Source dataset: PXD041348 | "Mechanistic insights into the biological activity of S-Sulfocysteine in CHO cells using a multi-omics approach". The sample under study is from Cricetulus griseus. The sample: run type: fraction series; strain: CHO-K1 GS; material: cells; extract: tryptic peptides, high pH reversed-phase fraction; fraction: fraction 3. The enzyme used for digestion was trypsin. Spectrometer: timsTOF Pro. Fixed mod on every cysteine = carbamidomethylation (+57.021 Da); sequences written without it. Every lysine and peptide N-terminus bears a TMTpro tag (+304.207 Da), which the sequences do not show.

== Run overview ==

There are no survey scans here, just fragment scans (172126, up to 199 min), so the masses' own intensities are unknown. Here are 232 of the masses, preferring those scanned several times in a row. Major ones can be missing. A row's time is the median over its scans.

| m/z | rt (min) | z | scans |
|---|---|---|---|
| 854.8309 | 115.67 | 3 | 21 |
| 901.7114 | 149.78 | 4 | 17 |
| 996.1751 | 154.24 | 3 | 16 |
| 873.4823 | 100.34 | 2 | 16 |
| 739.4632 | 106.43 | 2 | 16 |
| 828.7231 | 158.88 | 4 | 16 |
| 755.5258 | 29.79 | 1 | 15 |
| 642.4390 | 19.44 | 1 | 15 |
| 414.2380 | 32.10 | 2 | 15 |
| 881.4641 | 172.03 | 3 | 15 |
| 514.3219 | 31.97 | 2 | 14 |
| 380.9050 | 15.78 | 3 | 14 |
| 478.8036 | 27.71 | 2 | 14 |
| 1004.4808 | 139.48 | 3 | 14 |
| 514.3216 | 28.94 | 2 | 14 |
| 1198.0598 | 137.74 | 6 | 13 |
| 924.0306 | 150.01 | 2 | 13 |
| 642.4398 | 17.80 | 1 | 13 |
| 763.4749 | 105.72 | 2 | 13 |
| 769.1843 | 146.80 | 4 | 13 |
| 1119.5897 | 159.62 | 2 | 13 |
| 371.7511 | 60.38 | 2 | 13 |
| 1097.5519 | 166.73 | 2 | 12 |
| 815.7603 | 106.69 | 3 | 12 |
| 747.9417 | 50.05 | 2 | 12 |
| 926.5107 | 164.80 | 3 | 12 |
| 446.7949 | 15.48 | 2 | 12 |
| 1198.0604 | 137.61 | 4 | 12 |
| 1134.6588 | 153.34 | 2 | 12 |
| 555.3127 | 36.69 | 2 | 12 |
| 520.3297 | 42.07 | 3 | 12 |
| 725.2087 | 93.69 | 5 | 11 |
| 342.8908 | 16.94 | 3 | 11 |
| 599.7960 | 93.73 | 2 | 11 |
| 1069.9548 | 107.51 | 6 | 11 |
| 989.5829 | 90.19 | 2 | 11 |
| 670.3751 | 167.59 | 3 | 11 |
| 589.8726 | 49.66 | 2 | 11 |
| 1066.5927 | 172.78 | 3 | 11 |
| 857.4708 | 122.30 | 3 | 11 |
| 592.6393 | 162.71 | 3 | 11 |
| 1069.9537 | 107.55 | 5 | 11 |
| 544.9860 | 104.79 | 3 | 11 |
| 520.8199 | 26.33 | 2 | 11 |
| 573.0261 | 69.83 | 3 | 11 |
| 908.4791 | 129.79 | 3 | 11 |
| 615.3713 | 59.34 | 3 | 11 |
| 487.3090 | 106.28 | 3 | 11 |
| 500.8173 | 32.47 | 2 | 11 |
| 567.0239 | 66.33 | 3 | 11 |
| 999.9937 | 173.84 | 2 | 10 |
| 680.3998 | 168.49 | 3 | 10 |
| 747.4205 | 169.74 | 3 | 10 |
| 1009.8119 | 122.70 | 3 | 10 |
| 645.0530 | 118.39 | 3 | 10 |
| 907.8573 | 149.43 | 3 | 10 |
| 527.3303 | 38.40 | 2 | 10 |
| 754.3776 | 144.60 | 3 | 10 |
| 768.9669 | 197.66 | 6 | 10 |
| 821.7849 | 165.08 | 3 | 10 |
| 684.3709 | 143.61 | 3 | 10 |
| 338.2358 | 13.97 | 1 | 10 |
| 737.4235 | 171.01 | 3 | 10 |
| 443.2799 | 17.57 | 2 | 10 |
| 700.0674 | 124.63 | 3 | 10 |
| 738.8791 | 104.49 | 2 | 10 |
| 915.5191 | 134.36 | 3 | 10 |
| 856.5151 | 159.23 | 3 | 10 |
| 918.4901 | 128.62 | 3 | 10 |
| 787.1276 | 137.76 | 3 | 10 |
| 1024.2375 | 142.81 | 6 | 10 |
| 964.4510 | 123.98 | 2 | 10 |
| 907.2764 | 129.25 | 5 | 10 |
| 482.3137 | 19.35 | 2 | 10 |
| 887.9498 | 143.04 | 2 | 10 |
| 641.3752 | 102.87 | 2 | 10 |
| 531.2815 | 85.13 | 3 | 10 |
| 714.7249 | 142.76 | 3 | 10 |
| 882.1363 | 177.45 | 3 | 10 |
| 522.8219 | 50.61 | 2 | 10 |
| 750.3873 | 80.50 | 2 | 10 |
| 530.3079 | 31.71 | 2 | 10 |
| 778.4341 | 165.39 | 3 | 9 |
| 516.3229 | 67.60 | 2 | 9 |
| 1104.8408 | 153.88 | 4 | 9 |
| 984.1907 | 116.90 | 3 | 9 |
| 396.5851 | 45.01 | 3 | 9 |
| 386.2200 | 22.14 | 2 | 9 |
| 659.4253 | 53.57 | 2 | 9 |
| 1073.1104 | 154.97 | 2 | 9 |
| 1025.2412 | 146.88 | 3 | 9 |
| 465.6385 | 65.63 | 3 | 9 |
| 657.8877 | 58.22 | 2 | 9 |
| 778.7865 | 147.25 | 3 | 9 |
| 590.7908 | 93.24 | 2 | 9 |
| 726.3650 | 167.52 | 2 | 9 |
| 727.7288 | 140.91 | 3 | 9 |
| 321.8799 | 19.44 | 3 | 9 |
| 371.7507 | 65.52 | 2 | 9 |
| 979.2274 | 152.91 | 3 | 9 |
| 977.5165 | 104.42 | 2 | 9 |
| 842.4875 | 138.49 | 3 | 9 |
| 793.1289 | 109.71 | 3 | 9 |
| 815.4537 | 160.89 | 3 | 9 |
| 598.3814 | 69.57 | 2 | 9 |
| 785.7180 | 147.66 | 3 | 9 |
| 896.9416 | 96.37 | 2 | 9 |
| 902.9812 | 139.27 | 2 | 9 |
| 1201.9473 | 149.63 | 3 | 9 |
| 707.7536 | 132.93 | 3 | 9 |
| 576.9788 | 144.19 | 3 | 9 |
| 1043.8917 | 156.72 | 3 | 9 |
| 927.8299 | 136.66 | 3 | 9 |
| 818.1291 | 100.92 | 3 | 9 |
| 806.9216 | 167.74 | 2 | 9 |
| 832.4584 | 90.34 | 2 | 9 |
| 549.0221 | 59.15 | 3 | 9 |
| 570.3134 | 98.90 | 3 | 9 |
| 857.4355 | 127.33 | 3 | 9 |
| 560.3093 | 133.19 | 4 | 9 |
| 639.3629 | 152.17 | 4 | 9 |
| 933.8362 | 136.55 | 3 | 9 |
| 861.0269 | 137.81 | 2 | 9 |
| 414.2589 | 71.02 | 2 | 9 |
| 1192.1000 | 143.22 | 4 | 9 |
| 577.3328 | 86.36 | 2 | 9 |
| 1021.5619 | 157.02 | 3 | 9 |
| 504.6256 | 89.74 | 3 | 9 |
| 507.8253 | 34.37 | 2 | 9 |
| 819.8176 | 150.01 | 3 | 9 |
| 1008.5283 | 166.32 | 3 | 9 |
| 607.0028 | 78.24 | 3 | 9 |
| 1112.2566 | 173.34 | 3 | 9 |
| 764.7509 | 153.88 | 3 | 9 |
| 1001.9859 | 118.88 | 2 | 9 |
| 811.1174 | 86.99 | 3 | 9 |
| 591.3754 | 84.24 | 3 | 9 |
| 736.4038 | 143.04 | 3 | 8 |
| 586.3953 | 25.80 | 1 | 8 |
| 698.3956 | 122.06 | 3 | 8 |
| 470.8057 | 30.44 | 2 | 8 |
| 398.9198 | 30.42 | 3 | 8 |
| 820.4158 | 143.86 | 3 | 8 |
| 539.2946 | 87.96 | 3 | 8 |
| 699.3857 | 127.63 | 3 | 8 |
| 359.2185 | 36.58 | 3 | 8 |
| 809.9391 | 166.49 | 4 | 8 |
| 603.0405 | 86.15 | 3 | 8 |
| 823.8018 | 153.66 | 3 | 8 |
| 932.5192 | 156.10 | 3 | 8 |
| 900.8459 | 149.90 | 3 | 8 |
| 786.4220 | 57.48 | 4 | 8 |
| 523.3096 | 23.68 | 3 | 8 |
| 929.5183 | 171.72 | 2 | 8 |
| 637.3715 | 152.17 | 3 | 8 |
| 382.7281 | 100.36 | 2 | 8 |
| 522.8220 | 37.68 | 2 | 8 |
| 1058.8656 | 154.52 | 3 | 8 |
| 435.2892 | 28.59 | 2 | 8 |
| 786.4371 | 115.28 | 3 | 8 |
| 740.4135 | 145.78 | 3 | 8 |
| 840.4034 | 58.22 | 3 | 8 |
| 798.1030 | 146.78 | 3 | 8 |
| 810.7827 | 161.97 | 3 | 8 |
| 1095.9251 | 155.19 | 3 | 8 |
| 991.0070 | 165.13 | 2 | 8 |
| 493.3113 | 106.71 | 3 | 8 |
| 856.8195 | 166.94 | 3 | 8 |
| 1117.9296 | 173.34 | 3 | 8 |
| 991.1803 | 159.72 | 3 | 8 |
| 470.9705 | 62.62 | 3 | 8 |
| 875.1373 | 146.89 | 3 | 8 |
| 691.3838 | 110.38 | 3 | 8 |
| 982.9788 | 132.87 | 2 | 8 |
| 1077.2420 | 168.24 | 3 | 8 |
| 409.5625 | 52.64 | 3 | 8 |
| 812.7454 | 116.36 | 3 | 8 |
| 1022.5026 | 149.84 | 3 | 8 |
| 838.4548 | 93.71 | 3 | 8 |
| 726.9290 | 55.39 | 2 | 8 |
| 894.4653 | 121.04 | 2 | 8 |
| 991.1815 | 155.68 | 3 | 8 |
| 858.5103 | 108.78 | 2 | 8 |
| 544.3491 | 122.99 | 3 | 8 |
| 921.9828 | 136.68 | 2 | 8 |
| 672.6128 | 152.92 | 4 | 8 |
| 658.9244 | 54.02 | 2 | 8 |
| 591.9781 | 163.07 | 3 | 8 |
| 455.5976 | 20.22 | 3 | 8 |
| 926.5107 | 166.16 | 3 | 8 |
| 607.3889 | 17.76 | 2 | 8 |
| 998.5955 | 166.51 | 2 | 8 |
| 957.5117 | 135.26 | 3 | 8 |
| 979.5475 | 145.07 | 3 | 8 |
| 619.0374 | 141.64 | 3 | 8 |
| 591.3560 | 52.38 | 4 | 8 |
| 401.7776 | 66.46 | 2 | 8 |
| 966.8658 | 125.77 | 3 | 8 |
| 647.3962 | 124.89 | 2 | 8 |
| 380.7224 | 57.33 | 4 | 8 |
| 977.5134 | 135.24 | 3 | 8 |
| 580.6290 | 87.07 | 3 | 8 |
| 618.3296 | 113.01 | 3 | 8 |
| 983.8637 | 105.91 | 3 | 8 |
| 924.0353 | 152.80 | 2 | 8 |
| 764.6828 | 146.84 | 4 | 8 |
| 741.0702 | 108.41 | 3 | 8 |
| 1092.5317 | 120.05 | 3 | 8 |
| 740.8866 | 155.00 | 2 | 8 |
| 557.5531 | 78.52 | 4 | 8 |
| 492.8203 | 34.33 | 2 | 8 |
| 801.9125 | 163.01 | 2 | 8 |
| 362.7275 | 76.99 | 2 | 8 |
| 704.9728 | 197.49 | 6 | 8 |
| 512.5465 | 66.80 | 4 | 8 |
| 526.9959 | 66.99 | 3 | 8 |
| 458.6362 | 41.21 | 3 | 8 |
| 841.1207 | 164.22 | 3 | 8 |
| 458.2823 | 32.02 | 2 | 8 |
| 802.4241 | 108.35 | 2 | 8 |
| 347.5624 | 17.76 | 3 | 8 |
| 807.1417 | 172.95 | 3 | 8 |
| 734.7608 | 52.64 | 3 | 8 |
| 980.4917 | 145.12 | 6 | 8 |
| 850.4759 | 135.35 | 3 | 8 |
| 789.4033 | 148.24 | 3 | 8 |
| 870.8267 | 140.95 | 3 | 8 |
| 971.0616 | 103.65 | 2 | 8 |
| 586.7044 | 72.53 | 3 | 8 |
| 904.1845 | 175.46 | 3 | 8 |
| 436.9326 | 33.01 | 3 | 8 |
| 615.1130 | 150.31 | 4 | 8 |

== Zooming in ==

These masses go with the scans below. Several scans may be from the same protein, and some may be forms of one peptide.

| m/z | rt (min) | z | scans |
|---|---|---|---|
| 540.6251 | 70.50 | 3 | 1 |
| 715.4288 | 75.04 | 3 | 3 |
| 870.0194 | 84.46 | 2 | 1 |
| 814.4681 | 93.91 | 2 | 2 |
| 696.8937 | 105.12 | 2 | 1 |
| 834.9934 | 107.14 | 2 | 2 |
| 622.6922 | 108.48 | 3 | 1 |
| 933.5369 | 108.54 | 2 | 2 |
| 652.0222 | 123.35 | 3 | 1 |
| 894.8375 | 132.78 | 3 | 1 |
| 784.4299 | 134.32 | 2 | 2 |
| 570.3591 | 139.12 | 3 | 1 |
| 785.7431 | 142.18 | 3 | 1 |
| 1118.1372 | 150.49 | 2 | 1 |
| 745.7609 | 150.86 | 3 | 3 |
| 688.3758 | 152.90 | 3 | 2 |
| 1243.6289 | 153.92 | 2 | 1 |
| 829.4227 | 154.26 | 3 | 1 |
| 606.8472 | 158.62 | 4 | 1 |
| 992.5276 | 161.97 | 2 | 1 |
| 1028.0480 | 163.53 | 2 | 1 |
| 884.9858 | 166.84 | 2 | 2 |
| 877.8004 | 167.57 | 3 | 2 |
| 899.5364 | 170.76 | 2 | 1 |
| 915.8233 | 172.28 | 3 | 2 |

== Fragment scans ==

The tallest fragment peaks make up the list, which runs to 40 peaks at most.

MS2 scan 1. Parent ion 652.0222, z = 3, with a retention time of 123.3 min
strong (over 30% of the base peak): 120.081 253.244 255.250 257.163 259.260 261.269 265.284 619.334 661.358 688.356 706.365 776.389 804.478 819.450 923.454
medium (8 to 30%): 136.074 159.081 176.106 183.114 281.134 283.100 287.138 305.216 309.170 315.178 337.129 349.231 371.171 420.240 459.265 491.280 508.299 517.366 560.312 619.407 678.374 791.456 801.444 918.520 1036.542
Sequence: DAQSLVLFDTTGQVR
Reliability: 0.99
Other contenders: nothing close
From: Major vault protein (Mvp, A0A9J7JHQ7)
Fragment matches: y4 = 459.27 | y5 +T = 560.31 | y6 +T = 661.36 | y7 +D = 776.39 | y8 +F = 923.45 | y9 +L = 1036.54 | b1 +D = 420.24 | b2 +A = 491.28 | b3 +Q = 619.33 | b4 +S = 706.37 | b5 +L = 819.45 | b6 +V = 918.52 | y2-NH3 = 257.16 | b4-H2O = 688.36 | b5-H2O = 801.44 | a4 = 678.37 | a5 = 791.46 | immonium F = 120.08

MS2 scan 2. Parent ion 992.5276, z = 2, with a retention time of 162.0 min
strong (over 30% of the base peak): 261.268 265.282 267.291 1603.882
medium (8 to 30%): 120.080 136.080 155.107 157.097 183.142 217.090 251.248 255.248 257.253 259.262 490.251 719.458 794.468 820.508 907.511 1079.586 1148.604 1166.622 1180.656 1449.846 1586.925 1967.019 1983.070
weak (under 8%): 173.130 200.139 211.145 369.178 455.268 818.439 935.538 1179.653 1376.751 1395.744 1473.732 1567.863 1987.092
Sequence: STLITDGSSPINLFNT
Reliability: 0.90
Other contenders: nothing close
From: Major vault protein (Mvp, A0A9J7JHQ7)
Fragment matches: y7 = 818.44 | b4 = 719.46 | b5 +T = 820.51 | b6 +D = 935.54 | b8 +GS = 1079.59 | b9 +S = 1166.62 | b11 +PI = 1376.75 | b13 +NL = 1603.88 | b9-H2O = 1148.60 | immonium F = 120.08

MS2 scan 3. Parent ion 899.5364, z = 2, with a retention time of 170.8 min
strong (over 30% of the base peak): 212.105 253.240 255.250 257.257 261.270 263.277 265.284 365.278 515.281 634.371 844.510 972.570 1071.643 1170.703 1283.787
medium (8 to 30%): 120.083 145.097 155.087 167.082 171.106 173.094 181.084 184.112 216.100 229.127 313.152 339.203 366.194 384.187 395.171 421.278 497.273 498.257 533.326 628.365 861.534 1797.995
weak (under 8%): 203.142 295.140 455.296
Sequence: DITPLQVVLPNTAL
Reliability: 0.99
Other contenders: nothing close
From: Major vault protein (Mvp, A0A9J7JHQ7)
Fragment matches: y2 +AL = 203.14 | y5 +PNT = 515.28 | y6 +L = 628.37 | b2 +DI = 533.33 | b3 +T = 634.37 | b5 +PL = 844.51 | b6 +Q = 972.57 | b7 +V = 1071.64 | b8 +V = 1170.70 | b9 +L = 1283.79 | y5-H2O = 497.27 | y5-NH3 = 498.26 | internal-PN = 212.11 | internal-PNT-H2O = 295.14 | internal-PNT = 313.15 | internal-PLQ = 339.20 | internal-PNTA = 384.19

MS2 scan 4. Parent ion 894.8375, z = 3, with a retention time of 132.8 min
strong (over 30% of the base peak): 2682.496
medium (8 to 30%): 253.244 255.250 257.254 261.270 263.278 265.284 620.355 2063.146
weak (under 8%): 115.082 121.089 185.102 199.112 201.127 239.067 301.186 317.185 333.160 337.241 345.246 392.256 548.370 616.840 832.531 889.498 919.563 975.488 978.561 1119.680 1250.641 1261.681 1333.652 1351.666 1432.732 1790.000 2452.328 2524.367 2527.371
Sequence: SLDPEEQFTVLSLSAGRPK
Reliability: 0.90
Other contenders: nothing close
From: Major vault protein (Mvp, A0A9J7JHQ7)
Fragment matches: y2 +PK = 548.37 | y5 +AGR = 832.53 | y6 +S = 919.56 | y8 +SL = 1119.68 | y16 = 2063.15 | b3 +SLD = 620.36 | b6 +PEE = 975.49 | b9 +QFT = 1351.67 | b9-H2O = 1333.65 | b10-H2O = 1432.73 | p = 2682.50

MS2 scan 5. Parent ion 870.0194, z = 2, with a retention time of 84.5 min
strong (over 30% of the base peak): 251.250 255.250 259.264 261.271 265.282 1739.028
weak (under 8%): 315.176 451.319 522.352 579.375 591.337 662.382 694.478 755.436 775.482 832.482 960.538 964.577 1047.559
Sequence: QSAALGGASLGAK
Reliability: 0.90
Other contenders: nothing close
From: N-acetyl-D-glucosamine kinase (Nagk, A0A8C2L9W5)
Fragment matches: y1 +K = 451.32 | y2 +A = 522.35 | y3 +G = 579.38 | y8 = 964.58 | b3 +QSA = 591.34 | b4 +A = 662.38 | b6 +LG = 832.48 | b8 +GA = 960.54 | b9 +S = 1047.56 | p = 1739.03

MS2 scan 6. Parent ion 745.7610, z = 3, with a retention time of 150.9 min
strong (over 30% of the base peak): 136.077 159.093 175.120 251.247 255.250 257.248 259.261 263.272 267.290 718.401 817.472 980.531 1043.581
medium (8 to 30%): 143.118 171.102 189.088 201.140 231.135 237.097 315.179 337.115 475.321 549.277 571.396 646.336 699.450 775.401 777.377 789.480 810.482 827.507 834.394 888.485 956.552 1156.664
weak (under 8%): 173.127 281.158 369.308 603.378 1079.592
Sequence: GIQDVYVLSEQQGLLLR
Reliability: 0.99
Other contenders: nothing close
From: Major vault protein (Mvp, A0A9J7JHQ7)
Fragment matches: y1 +R = 175.12 | y5 = 571.40 | y6 +Q = 699.45 | y7 +Q = 827.51 | y8 +E = 956.55 | y9 +S = 1043.58 | y10 +L = 1156.66 | b2 +GI = 475.32 | b3 +Q = 603.38 | b4 +D = 718.40 | b5 +V = 817.47 | b6 +Y = 980.53 | b7 +V = 1079.59 | y7-NH3 = 810.48 | a5 = 789.48 | immonium Y = 136.08

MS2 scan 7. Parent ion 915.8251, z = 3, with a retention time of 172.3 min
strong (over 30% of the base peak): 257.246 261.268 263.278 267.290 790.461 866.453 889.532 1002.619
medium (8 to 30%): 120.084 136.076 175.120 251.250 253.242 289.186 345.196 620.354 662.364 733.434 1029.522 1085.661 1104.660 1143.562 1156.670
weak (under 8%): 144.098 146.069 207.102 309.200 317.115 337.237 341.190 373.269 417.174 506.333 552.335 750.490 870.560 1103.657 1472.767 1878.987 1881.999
Sequence: TVDIGVITAEDALNYGFSGVMLR
Reliability: 0.99
Other contenders: nothing close
From: NADH dehydrogenase [ubiquinone] iron-sulfur protein 2, mitochondrial (Ndufs2, G3HTY6)
Fragment matches: y1 +R = 175.12 | y6 = 662.36 | y8 +GF = 866.45 | y9 +Y = 1029.52 | y10 +N = 1143.56 | b3 +TVD = 620.35 | b4 +I = 733.43 | b5 +G = 790.46 | b6 +V = 889.53 | b7 +I = 1002.62 | b8 +T = 1103.66 | b8-H2O = 1085.66 | b9-H2O = 1156.67 | immonium Y = 136.08

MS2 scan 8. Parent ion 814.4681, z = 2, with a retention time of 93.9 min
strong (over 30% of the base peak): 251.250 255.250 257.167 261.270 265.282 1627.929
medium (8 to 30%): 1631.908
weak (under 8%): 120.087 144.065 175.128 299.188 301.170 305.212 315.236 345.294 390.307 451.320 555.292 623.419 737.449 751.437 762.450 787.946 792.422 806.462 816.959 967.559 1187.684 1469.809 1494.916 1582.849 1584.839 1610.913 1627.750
Sequence: INEMVNTAK
Reliability: 0.90
Other contenders: nothing close
From: N-acetyl-D-glucosamine kinase (Nagk, A0A8C2L9W5)
Fragment matches: y1 +K = 451.32 | y4 +NTA = 737.45 | y6 +MV = 967.56 | b4 = 792.42 | a1 = 390.31 | p = 1627.93 | tag ion = 305.21

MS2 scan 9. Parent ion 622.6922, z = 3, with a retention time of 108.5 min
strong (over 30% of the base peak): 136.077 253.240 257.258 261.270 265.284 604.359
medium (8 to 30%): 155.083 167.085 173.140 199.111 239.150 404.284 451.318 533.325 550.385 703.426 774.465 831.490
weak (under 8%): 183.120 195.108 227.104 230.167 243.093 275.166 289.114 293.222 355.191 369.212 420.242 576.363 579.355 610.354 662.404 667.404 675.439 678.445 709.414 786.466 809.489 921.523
Sequence: DLAVAGPEMQVK
Reliability: 0.99
Other contenders: nothing close
From: Major vault protein (Mvp, A0A9J7JHQ7)
Fragment matches: y1 +K = 451.32 | y2 +V = 550.39 | y3 +Q = 678.45 | y4 +M = 809.49 | b1 +D = 420.24 | b2 +L = 533.33 | b3 +A = 604.36 | b4 +V = 703.43 | b5 +A = 774.47 | b6 +G = 831.49 | a3 = 576.36

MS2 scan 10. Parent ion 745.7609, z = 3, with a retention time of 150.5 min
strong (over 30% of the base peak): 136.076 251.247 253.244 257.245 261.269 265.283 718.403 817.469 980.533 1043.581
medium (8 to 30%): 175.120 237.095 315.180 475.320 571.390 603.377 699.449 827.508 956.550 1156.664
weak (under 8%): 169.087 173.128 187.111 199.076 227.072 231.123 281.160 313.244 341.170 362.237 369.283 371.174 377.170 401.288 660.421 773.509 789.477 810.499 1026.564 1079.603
Same precursor as scan 6 and at about the same time. Recurring here: scan 6's b7, y1, y5, y6, y7, y8, y9 and y10.
Sequence: GIQDVYVLSEQQGLLLR
Reliability: 0.99
Other contenders: nothing close
From: Major vault protein (Mvp, A0A9J7JHQ7)
Fragment matches: y1 +R = 175.12 | y3 +LL = 401.29 | y5 +GL = 571.39 | y6 +Q = 699.45 | y7 +Q = 827.51 | y8 +E = 956.55 | y9 +S = 1043.58 | y10 +L = 1156.66 | b1 +G = 362.24 | b2 +I = 475.32 | b3 +Q = 603.38 | b4 +D = 718.40 | b5 +V = 817.47 | b6 +Y = 980.53 | b7 +V = 1079.60 | y9-NH3 = 1026.56 | a5 = 789.48 | immonium Y = 136.08

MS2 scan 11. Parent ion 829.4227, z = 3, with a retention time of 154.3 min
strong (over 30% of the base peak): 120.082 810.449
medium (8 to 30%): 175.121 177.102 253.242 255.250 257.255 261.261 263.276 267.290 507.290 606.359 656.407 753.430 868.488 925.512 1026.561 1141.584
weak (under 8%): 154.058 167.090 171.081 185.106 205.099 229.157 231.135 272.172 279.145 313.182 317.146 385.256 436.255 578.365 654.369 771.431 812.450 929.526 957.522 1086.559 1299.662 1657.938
Sequence: MAVFGFETSADTGPDGTLLPR
Reliability: 0.99
Other contenders: nothing close
From: Major vault protein (Mvp, A0A9J7JHQ7)
Fragment matches: y1 +R = 175.12 | y2 +P = 272.17 | y3 +L = 385.26 | y6 +GTL = 656.41 | y7 +D = 771.43 | y8 +P = 868.49 | y9 +G = 925.51 | y10 +T = 1026.56 | y11 +D = 1141.58 | y13 +SA = 1299.66 | b1 +M = 436.26 | b2 +A = 507.29 | b3 +V = 606.36 | b4 +F = 753.43 | b5 +G = 810.45 | b6 +F = 957.52 | b7 +E = 1086.56 | a3 = 578.37 | a6 = 929.53 | internal-FG-CO = 177.10 | internal-FG = 205.10 | immonium F = 120.08

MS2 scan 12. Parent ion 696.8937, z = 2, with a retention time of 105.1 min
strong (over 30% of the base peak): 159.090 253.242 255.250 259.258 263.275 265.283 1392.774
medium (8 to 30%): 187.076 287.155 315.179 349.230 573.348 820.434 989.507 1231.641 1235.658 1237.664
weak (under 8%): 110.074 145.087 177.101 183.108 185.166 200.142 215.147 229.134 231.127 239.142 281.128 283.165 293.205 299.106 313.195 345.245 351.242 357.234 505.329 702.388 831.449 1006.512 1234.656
Sequence: VTGEEWLVR
Reliability: 0.90
Other contenders: nothing close
From: Major vault protein (Mvp, A0A9J7JHQ7)
Fragment matches: y4 = 573.35 | y5 +E = 702.39 | y8 +TGE = 989.51 | b2 +VT = 505.33 | b5 +GEE = 820.43 | b6 +W = 1006.51 | p = 1392.77 | immonium W = 159.09

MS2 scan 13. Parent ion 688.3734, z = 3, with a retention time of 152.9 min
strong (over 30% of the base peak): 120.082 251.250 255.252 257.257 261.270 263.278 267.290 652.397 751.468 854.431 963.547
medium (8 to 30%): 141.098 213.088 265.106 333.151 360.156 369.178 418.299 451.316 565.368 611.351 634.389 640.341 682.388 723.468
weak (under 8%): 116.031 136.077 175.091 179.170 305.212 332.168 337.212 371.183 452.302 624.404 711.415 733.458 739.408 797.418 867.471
Sequence: LFSVPDFVGDACK
Reliability: 0.99
Other contenders: nothing close
From: Major vault protein (Mvp, A0A9J7JHQ7)
Fragment matches: y1 +K = 451.32 | y2 +C = 611.35 | y3 +A = 682.39 | y4 +D = 797.42 | y5 +G = 854.43 | b1 +L = 418.30 | b2 +F = 565.37 | b3 +S = 652.40 | b4 +V = 751.47 | b6 +PD = 963.55 | b3-H2O = 634.39 | b4-H2O = 733.46 | a3 = 624.40 | a4 = 723.47 | internal-PDF = 360.16 | immonium F = 120.08 | tag ion = 305.21

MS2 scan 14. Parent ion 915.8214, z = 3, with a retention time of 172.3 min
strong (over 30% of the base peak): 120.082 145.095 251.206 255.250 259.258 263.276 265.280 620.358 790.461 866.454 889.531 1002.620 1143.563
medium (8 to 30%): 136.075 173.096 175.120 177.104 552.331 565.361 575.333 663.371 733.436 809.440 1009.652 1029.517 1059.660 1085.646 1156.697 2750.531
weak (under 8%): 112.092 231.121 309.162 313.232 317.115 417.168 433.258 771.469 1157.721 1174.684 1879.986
The same precursor as scan 7 and at about the same time. Shared peaks include scan 7's b4, b5, b6, b7, y1, y8, y9 and y10.
Sequence: TVDIGVITAEDALNYGFSGVMLR
Reliability: 0.99
Other contenders: nothing close
From: NADH dehydrogenase [ubiquinone] iron-sulfur protein 2, mitochondrial (Ndufs2, G3HTY6)
Fragment matches: y1 +R = 175.12 | y5 = 575.33 | y7 +FS = 809.44 | y8 +G = 866.45 | y9 +Y = 1029.52 | y10 +N = 1143.56 | b3 +TVD = 620.36 | b4 +I = 733.44 | b5 +G = 790.46 | b6 +V = 889.53 | b7 +I = 1002.62 | b15 = 1879.99 | b8-H2O = 1085.65 | b9-H2O = 1156.70 | immonium F = 120.08 | immonium Y = 136.08

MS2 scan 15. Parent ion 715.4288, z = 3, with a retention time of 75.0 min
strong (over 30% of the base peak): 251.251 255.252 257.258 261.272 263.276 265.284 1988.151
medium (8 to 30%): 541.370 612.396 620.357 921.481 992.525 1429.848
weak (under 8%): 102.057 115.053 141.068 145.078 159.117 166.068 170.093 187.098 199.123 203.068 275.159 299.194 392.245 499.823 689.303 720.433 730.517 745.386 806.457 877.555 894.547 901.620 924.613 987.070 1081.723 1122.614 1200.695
Sequence: SVEVSDAAPTKK
Reliability: 0.90
Other contenders: nothing close
From: Nucleolar GTP-binding protein 2 (Gnl2, G3HE17)
Fragment matches: y4 = 1081.72 | y4++ = 541.37 | y6++ +AA = 612.40 | b1 +S = 392.25 | b3 +VE = 620.36 | b5 +VS = 806.46 | b6 +D = 921.48 | b7 +A = 992.53

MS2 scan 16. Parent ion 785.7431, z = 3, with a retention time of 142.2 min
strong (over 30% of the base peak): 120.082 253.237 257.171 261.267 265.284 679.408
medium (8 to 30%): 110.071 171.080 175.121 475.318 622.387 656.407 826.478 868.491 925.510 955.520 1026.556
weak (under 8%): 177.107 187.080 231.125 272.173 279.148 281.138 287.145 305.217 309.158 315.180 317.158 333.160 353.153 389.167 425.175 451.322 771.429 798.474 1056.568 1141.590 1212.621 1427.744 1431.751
Compared with scan 11, the neutral mass is about 131.04 Da lighter. Recurring here: scan 11's y1, y2, y6, y7, y8, y9, y10 and y11. Moved by the same mass: scan 11's b3 to 475.32 (b2 here), b4 to 622.39 (b3 here), b5 to 679.41 (b4 here), b6 to 826.48 (b5 here), b7 to 955.52 (b6 here).
Sequence: AVFGFETSADTGPDGTLLPR
Reliability: 0.99
Other contenders: nothing close
From: Major vault protein (Mvp, A0A9J7JHQ7)
Fragment matches: y1 +R = 175.12 | y2 +P = 272.17 | y6 = 656.41 | y7 +D = 771.43 | y8 +P = 868.49 | y9 +G = 925.51 | y10 +T = 1026.56 | y11 +D = 1141.59 | y12 +A = 1212.62 | b2 +AV = 475.32 | b3 +F = 622.39 | b4 +G = 679.41 | b5 +F = 826.48 | b6 +E = 955.52 | b7 +T = 1056.57 | internal-ETSA = 389.17 | immonium F = 120.08 | tag ion = 305.22

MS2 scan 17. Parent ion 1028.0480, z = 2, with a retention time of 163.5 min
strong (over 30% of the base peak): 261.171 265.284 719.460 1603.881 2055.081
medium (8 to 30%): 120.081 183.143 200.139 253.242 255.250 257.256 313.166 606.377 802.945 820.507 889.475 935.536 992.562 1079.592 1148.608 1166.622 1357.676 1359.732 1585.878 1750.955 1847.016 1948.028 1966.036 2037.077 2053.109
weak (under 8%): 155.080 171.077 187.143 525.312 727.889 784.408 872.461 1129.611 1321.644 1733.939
Relative to scan 2, the neutral mass is about 71.04 Da heavier. The peaks in common include that scan's b4, b5, b6, b8, b9 and b13. Moved by the same mass: scan 2's y7 to 889.48 (y8 here).
Sequence: STLITDGSSPINLFNTA
Reliability: 0.99
Other contenders: nothing close
From: Major vault protein (Mvp, A0A9J7JHQ7)
Fragment matches: y8 = 889.48 | b3 +STL = 606.38 | b4 +I = 719.46 | b5 +T = 820.51 | b6 +D = 935.54 | b7 +G = 992.56 | b8 +S = 1079.59 | b9 +S = 1166.62 | b13 = 1603.88 | b14 +F = 1750.96 | b16 +NT = 1966.04 | b9-H2O = 1148.61 | b13-H2O = 1585.88 | b14-NH3 = 1733.94 | b16-H2O = 1948.03 | p = 2055.08 | immonium F = 120.08

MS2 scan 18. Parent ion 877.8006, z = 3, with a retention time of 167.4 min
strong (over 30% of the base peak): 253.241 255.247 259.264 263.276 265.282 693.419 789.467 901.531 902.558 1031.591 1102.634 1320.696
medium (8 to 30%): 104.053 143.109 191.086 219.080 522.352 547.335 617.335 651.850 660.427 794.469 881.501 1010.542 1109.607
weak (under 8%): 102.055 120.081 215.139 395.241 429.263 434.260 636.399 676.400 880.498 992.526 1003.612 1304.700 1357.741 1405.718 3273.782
Sequence: ELLELEAMSMAVESTGNAK
Reliability: 0.99
Other contenders: nothing close
From: Major vault protein (Mvp, A0A9J7JHQ7)
Fragment matches: y2 +AK = 522.35 | y3 +N = 636.40 | y4 +G = 693.42 | y5 +T = 794.47 | y6 +S = 881.50 | y7 +E = 1010.54 | y8 +V = 1109.61 | b1 +E = 434.26 | b2 +L = 547.34 | b3 +L = 660.43 | b4 +E = 789.47 | b5 +L = 902.56 | b6 +E = 1031.59 | b7 +A = 1102.63 | b9 +MS = 1320.70 | y4-NH3 = 676.40 | y7-H2O = 992.53 | internal-MS-CO = 191.09 | internal-MS = 219.08 | immonium E = 102.06 | immonium M = 104.05

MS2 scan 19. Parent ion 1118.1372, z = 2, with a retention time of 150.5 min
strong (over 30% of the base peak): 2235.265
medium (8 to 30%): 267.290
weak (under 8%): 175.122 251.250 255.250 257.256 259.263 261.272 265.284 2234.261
Sequence: GIQDVYVLSEQQGLLLR
Reliability: 0.60
Other contenders: other (0.40)
From: Major vault protein (Mvp, A0A9J7JHQ7), if the peptide is right
Fragment matches: y1 +R = 175.12 | p = 2235.27

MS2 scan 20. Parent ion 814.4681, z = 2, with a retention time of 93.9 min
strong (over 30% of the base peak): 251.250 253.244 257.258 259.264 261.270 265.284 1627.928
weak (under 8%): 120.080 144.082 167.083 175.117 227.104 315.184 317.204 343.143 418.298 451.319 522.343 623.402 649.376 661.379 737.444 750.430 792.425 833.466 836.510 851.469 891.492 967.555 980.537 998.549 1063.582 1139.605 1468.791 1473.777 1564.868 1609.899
Same precursor as scan 8 and at about the same time. Shared peaks include scan 8's b4, y1, y4 and y6.
Sequence: INEMVNTAK
Reliability: 0.90
Other contenders: nothing close
From: N-acetyl-D-glucosamine kinase (Nagk, A0A8C2L9W5)
Fragment matches: y1 +K = 451.32 | y3 +TA = 623.40 | y4 +N = 737.44 | y5 +V = 836.51 | y6 +M = 967.56 | b1 +I = 418.30 | b3 +NE = 661.38 | b4 +M = 792.43 | b5 +V = 891.49 | p = 1627.93

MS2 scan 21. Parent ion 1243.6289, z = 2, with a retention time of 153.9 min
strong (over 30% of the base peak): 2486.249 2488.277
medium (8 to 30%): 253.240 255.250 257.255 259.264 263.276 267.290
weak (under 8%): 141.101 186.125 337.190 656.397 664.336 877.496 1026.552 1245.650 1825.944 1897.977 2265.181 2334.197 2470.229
Sequence: MAVFGFETSADTGPDGTLLPR
Reliability: 0.60
Other contenders: other (0.40)
From: Major vault protein (Mvp, A0A9J7JHQ7), if the peptide is right
Fragment matches: y6 = 656.40 | y10 = 1026.55 | p = 2486.25

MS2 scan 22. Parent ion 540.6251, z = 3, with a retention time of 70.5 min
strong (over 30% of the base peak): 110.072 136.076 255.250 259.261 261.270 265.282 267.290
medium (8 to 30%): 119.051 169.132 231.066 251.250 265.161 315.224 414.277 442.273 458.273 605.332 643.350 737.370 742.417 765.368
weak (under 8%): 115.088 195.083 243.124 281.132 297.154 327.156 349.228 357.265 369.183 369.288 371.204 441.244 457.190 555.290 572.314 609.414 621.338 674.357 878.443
Sequence: HYCIVANPVSR
Reliability: 0.99
Other contenders: nothing close
From: Major vault protein (Mvp, A0A9J7JHQ7)
Fragment matches: y4 = 458.27 | y5 +N = 572.31 | y6 +A = 643.35 | y7 +V = 742.42 | b1 +H = 442.27 | b2 +Y = 605.33 | b3 +C = 765.37 | b4 +I = 878.44 | y4-NH3 = 441.24 | y5-NH3 = 555.29 | a1 = 414.28 | a3 = 737.37 | immonium H = 110.07 | immonium Y = 136.08

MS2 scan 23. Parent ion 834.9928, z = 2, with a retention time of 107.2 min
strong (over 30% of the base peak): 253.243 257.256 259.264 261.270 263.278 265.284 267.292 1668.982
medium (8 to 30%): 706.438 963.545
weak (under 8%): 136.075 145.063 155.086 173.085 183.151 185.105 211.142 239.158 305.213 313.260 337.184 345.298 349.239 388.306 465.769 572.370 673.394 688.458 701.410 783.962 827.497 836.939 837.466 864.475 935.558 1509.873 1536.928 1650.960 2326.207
Sequence: GPLEYVPSAK
Reliability: 0.90
Other contenders: nothing close
From: Major vault protein (Mvp, A0A9J7JHQ7)
Fragment matches: y4 = 706.44 | b3 +GPL = 572.37 | b4 +E = 701.41 | b5 +Y = 864.48 | b6 +V = 963.55 | p = 1668.98 | immonium Y = 136.08 | tag ion = 305.21

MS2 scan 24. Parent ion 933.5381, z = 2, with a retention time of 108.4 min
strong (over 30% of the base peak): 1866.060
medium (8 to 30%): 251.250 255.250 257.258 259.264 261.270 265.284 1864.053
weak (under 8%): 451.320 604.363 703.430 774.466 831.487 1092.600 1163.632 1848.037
The same neutral mass as scan 9, in a different charge state and at about the same time. The peaks in common include that scan's b3, b4, b5, b6 and y1.
Sequence: DLAVAGPEMQVK
Reliability: 0.90
Other contenders: nothing close
From: Major vault protein (Mvp, A0A9J7JHQ7)
Fragment matches: y1 +K = 451.32 | y7 = 1092.60 | y8 +A = 1163.63 | b3 +DLA = 604.36 | b4 +V = 703.43 | b5 +A = 774.47 | b6 +G = 831.49 | p = 1866.06

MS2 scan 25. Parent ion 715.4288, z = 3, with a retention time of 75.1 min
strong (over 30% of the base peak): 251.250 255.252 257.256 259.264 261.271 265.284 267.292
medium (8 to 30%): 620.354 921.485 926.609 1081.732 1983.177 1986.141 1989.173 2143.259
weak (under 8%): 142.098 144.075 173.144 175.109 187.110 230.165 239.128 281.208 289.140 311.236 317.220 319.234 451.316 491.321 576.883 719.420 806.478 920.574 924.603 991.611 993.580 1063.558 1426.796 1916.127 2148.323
The same precursor as scan 15 and at about the same time. Recurring here: that scan's b3, b6 and y4.
Sequence: SVEVSDAAPTKK
Reliability: 0.90
Other contenders: nothing close
From: Nucleolar GTP-binding protein 2 (Gnl2, G3HE17)
Fragment matches: y1 +K = 451.32 | y4 +PTK = 1081.73 | y5++ +A = 576.88 | b2 +SV = 491.32 | b3 +E = 620.35 | b4 +V = 719.42 | b6 +SD = 921.49 | b8 +AA = 1063.56

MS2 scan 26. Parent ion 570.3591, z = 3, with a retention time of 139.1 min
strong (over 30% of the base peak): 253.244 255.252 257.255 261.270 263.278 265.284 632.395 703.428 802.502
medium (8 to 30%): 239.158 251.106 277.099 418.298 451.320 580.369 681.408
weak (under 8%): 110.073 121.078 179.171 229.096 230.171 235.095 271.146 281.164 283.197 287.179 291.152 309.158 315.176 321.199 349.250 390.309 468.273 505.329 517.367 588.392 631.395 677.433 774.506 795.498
Sequence: LVDAVILTEK
Reliability: 0.99
Other contenders: nothing close
From: Major vault protein (Mvp, A0A9J7JHQ7)
Fragment matches: y1 +K = 451.32 | y2 +E = 580.37 | y3 +T = 681.41 | b1 +L = 418.30 | b2 +V = 517.37 | b3 +D = 632.40 | b4 +A = 703.43 | b5 +V = 802.50 | a1 = 390.31 | a5 = 774.51

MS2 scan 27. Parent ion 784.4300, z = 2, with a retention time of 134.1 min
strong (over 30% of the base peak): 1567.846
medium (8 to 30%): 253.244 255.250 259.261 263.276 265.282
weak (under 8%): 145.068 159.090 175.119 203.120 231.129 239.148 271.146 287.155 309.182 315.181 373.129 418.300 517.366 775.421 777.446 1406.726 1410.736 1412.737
Sequence: LVMELSGEMVR
Reliability: 0.90
Other contenders: nothing close
From: NADH dehydrogenase [ubiquinone] iron-sulfur protein 2, mitochondrial (Ndufs2, G3HTY6)
Fragment matches: y1 +R = 175.12 | b1 +L = 418.30 | b2 +V = 517.37 | b4 +ME = 777.45 | p-H2O++ = 775.42 | p = 1567.85

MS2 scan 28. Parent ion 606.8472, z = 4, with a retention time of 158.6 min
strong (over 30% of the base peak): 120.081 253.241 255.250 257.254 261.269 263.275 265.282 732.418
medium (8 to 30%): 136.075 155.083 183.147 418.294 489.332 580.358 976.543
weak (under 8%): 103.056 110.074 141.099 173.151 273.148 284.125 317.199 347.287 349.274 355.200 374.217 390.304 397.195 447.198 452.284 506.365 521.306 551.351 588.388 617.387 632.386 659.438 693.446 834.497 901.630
Sequence: LAQDPFPLYPGEVLEK
Reliability: 0.90
Other contenders: nothing close
From: Major vault protein (Mvp, A0A9J7JHQ7)
Fragment matches: y2 +EK = 580.36 | y3 +L = 693.45 | b1 +L = 418.29 | b2 +A = 489.33 | b3 +Q = 617.39 | b4 +D = 732.42 | b6 +PF = 976.54 | y5-H2O++ = 452.28 | a1 = 390.30 | immonium F = 120.08 | immonium Y = 136.08

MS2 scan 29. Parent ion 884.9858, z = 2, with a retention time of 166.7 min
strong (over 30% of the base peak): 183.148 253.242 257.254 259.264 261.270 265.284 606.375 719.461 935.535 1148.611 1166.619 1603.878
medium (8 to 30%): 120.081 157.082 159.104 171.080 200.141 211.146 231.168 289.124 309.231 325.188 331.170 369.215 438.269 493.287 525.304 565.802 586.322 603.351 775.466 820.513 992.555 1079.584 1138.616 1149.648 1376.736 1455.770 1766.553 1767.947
Compared with scan 2, the neutral mass is about 215.08 Da lighter. Recurring here: scan 2's b4, b5, b6, b8, b9 and b13. Shifted by that mass: scan 2's y7 to 603.35 (y5 here).
Sequence: STLITDGSSPINLF
Reliability: 0.99
Other contenders: nothing close
From: Major vault protein (Mvp, A0A9J7JHQ7)
Fragment matches: y5 = 603.35 | b2 +ST = 493.29 | b3 +L = 606.38 | b4 +I = 719.46 | b5 +T = 820.51 | b6 +D = 935.54 | b7 +G = 992.56 | b8 +S = 1079.58 | b9 +S = 1166.62 | b13 = 1603.88 | y5-NH3 = 586.32 | b9-H2O = 1148.61 | a9 = 1138.62 | internal-PIN = 325.19 | internal-PINL = 438.27 | immonium F = 120.08

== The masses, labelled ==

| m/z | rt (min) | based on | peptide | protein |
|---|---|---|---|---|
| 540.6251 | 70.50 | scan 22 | HYCIVANPVSR | Mvp |
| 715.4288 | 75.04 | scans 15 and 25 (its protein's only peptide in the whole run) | SVEVSDAAPTKK | Gnl2 (rests on one peptide) |
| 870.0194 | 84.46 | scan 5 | QSAALGGASLGAK | Nagk |
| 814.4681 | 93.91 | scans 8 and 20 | INEMVNTAK | Nagk |
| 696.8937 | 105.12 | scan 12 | VTGEEWLVR | Mvp |
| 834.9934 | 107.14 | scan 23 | GPLEYVPSAK | Mvp |
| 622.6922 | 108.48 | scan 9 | DLAVAGPEMQVK | Mvp |
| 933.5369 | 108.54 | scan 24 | DLAVAGPEMQVK | Mvp |
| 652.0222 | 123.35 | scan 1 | DAQSLVLFDTTGQVR | Mvp |
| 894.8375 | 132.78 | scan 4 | SLDPEEQFTVLSLSAGRPK | Mvp |
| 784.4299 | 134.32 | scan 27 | LVMELSGEMVR | Ndufs2 |
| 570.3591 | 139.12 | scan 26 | LVDAVILTEK | Mvp |
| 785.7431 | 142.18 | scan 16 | AVFGFETSADTGPDGTLLPR | Mvp |
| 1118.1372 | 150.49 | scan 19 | GIQDVYVLSEQQGLLLR (uncertain) | Mvp, if the peptide is right |
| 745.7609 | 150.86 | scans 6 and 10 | GIQDVYVLSEQQGLLLR | Mvp |
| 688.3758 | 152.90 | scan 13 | LFSVPDFVGDACK | Mvp |
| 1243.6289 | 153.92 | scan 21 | MAVFGFETSADTGPDGTLLPR (uncertain) | Mvp, if the peptide is right |
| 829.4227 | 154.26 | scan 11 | MAVFGFETSADTGPDGTLLPR | Mvp |
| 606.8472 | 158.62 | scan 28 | LAQDPFPLYPGEVLEK | Mvp |
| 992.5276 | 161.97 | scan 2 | STLITDGSSPINLFNT | Mvp |
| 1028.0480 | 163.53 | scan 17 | STLITDGSSPINLFNTA | Mvp |
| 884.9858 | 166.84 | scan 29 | STLITDGSSPINLF | Mvp |
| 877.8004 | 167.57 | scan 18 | ELLELEAMSMAVESTGNAK | Mvp |
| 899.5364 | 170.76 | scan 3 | DITPLQVVLPNTAL | Mvp |
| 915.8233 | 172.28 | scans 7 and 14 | TVDIGVITAEDALNYGFSGVMLR | Ndufs2 |

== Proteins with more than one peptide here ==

- Scans 1, 2, 3, 4, 6, 9, 10, 11, 12, 13, 16, 17, 18, 22, 23, 24, 26, 28 and 29: 17 peptides of Major vault protein (Mvp, A0A9J7JHQ7). These scans cover residues 57-82, 92-121, 191-199, 215-224, 319-335, 361-370, 488-506, 561-573, 601-621, 705-723, 809-820 and 829-845 of its 902 residues. Scans 19 and 21 may belong here too.
- Scans 5, 8 and 20: 2 peptides of N-acetyl-D-glucosamine kinase (Nagk, A0A8C2L9W5). These scans cover residues 49-57 and 309-321 of its 350 residues.
- Scans 7, 14 and 27: 2 peptides of NADH dehydrogenase [ubiquinone] iron-sulfur protein 2, mitochondrial (Ndufs2, G3HTY6). These scans cover residues 97-107 and 272-294 of its 463 residues.